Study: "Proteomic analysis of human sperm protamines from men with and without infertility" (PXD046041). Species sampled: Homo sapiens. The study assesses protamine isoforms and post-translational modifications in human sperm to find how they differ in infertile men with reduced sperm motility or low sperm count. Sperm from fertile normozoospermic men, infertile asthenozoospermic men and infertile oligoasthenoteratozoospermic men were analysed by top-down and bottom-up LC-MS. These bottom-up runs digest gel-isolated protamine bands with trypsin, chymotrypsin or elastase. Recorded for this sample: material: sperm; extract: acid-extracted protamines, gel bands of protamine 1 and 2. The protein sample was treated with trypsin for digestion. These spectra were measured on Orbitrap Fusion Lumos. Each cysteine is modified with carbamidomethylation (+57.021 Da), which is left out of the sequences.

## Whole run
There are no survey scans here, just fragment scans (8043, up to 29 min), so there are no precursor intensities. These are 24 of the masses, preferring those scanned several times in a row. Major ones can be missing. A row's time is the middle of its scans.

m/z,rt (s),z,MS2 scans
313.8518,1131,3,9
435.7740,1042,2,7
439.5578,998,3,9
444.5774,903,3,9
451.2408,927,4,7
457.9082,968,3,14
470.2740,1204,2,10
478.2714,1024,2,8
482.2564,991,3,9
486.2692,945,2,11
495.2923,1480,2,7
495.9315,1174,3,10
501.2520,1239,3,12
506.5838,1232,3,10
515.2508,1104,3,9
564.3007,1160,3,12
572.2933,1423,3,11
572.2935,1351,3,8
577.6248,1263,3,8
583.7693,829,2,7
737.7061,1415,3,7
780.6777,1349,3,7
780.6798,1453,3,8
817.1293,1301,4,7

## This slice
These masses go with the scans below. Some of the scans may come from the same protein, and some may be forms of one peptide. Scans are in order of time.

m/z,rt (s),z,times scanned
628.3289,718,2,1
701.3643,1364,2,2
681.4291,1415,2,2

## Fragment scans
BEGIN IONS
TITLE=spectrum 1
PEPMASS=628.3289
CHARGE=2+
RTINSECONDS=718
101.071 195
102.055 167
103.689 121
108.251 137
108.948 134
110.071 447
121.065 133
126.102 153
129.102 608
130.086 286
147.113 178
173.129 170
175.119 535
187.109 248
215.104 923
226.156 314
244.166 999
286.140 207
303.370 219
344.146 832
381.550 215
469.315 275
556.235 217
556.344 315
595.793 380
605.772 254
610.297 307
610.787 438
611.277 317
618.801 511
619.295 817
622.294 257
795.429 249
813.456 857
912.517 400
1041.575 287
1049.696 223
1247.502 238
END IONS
Assignment: VDEVEQSPKPK
How sure: 99%
From: Nuclear pore complex-interacting protein family member B15 (NPIPB15, A6NHN6) (or a close relative)
Annotated peaks:
mz,ion
101.071,imm(Q)
102.055,imm(E)
129.102,y1-H2O
130.086,y1-NH3
147.113,y1
187.109,a2
215.104,b2
226.156,y2-H2O
244.166,y2
344.146,b3
469.315,y4
556.344,y5
795.429,y7-H2O
813.456,y7
912.517,y8
1041.575,y9

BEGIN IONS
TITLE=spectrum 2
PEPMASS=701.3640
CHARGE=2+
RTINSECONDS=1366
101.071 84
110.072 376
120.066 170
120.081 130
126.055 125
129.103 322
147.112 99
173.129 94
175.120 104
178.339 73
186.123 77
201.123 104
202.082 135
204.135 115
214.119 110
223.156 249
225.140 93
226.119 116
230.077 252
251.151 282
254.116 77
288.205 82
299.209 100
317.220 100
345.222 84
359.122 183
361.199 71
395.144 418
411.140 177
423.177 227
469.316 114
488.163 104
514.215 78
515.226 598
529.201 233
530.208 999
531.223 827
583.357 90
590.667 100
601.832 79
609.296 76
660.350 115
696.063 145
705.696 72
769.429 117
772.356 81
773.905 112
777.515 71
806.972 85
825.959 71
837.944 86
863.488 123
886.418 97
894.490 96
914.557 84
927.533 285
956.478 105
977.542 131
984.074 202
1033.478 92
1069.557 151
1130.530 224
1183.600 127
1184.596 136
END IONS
Assignment: NDEELNKLLGGVT
How sure: 85%
From: Histone H2A type 1-A (H2AC1, Q96QV6) (or a close relative)
Annotated peaks:
mz,ion
120.066,y1
201.123,y2-H2O
202.082,a2
230.077,b2
359.122,b3
488.163,b4
956.478,b8
1069.557,b9
1183.600,b11
1184.596,b11 13C

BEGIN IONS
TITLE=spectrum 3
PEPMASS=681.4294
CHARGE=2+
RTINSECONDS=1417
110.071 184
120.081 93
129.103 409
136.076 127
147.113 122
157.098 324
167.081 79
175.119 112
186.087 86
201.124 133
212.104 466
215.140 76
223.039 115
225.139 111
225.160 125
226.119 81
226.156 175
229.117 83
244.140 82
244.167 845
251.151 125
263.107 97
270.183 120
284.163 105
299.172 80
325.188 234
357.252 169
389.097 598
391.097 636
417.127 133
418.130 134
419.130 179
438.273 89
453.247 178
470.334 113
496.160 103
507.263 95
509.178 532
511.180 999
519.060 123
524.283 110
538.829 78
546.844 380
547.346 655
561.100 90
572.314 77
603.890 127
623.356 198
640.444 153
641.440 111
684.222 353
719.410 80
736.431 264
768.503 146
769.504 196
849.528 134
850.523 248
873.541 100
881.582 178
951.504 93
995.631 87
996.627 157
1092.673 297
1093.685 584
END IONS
Assignment: GVLPNIQAVLLPK
How sure: 99%
From: Histone H2A type 1-A (H2AC1, Q96QV6) (or a close relative)
Annotated peaks:
mz,ion
129.103,a2
147.113,y1
157.098,b2
226.156,y2-H2O
244.167,y2
270.183,b3
299.172,QAV internal
325.188,LPN internal
357.252,y3
438.273,LPNI internal
453.247,PNIQ internal
470.334,y4
524.283,PNIQA internal
546.844,y10++
623.356,PNIQAV internal
640.444,y6
768.503,y7
881.582,y8
995.631,y9
1092.673,y10

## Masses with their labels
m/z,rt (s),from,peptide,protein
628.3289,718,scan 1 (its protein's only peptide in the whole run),VDEVEQSPKPK,NPIPB15 (or a close relative) (rests on one peptide)
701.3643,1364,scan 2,NDEELNKLLGGVT,H2AC1 (or a close relative)
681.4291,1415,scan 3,GVLPNIQAVLLPK,H2AC1 (or a close relative)

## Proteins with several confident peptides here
- Scans 2 and 3: 2 peptides of Histone H2A type 1-A (H2AC1, Q96QV6). These scans cover residues 90-102 and 107-119 of its 131 residues. Each could also come from a close relative.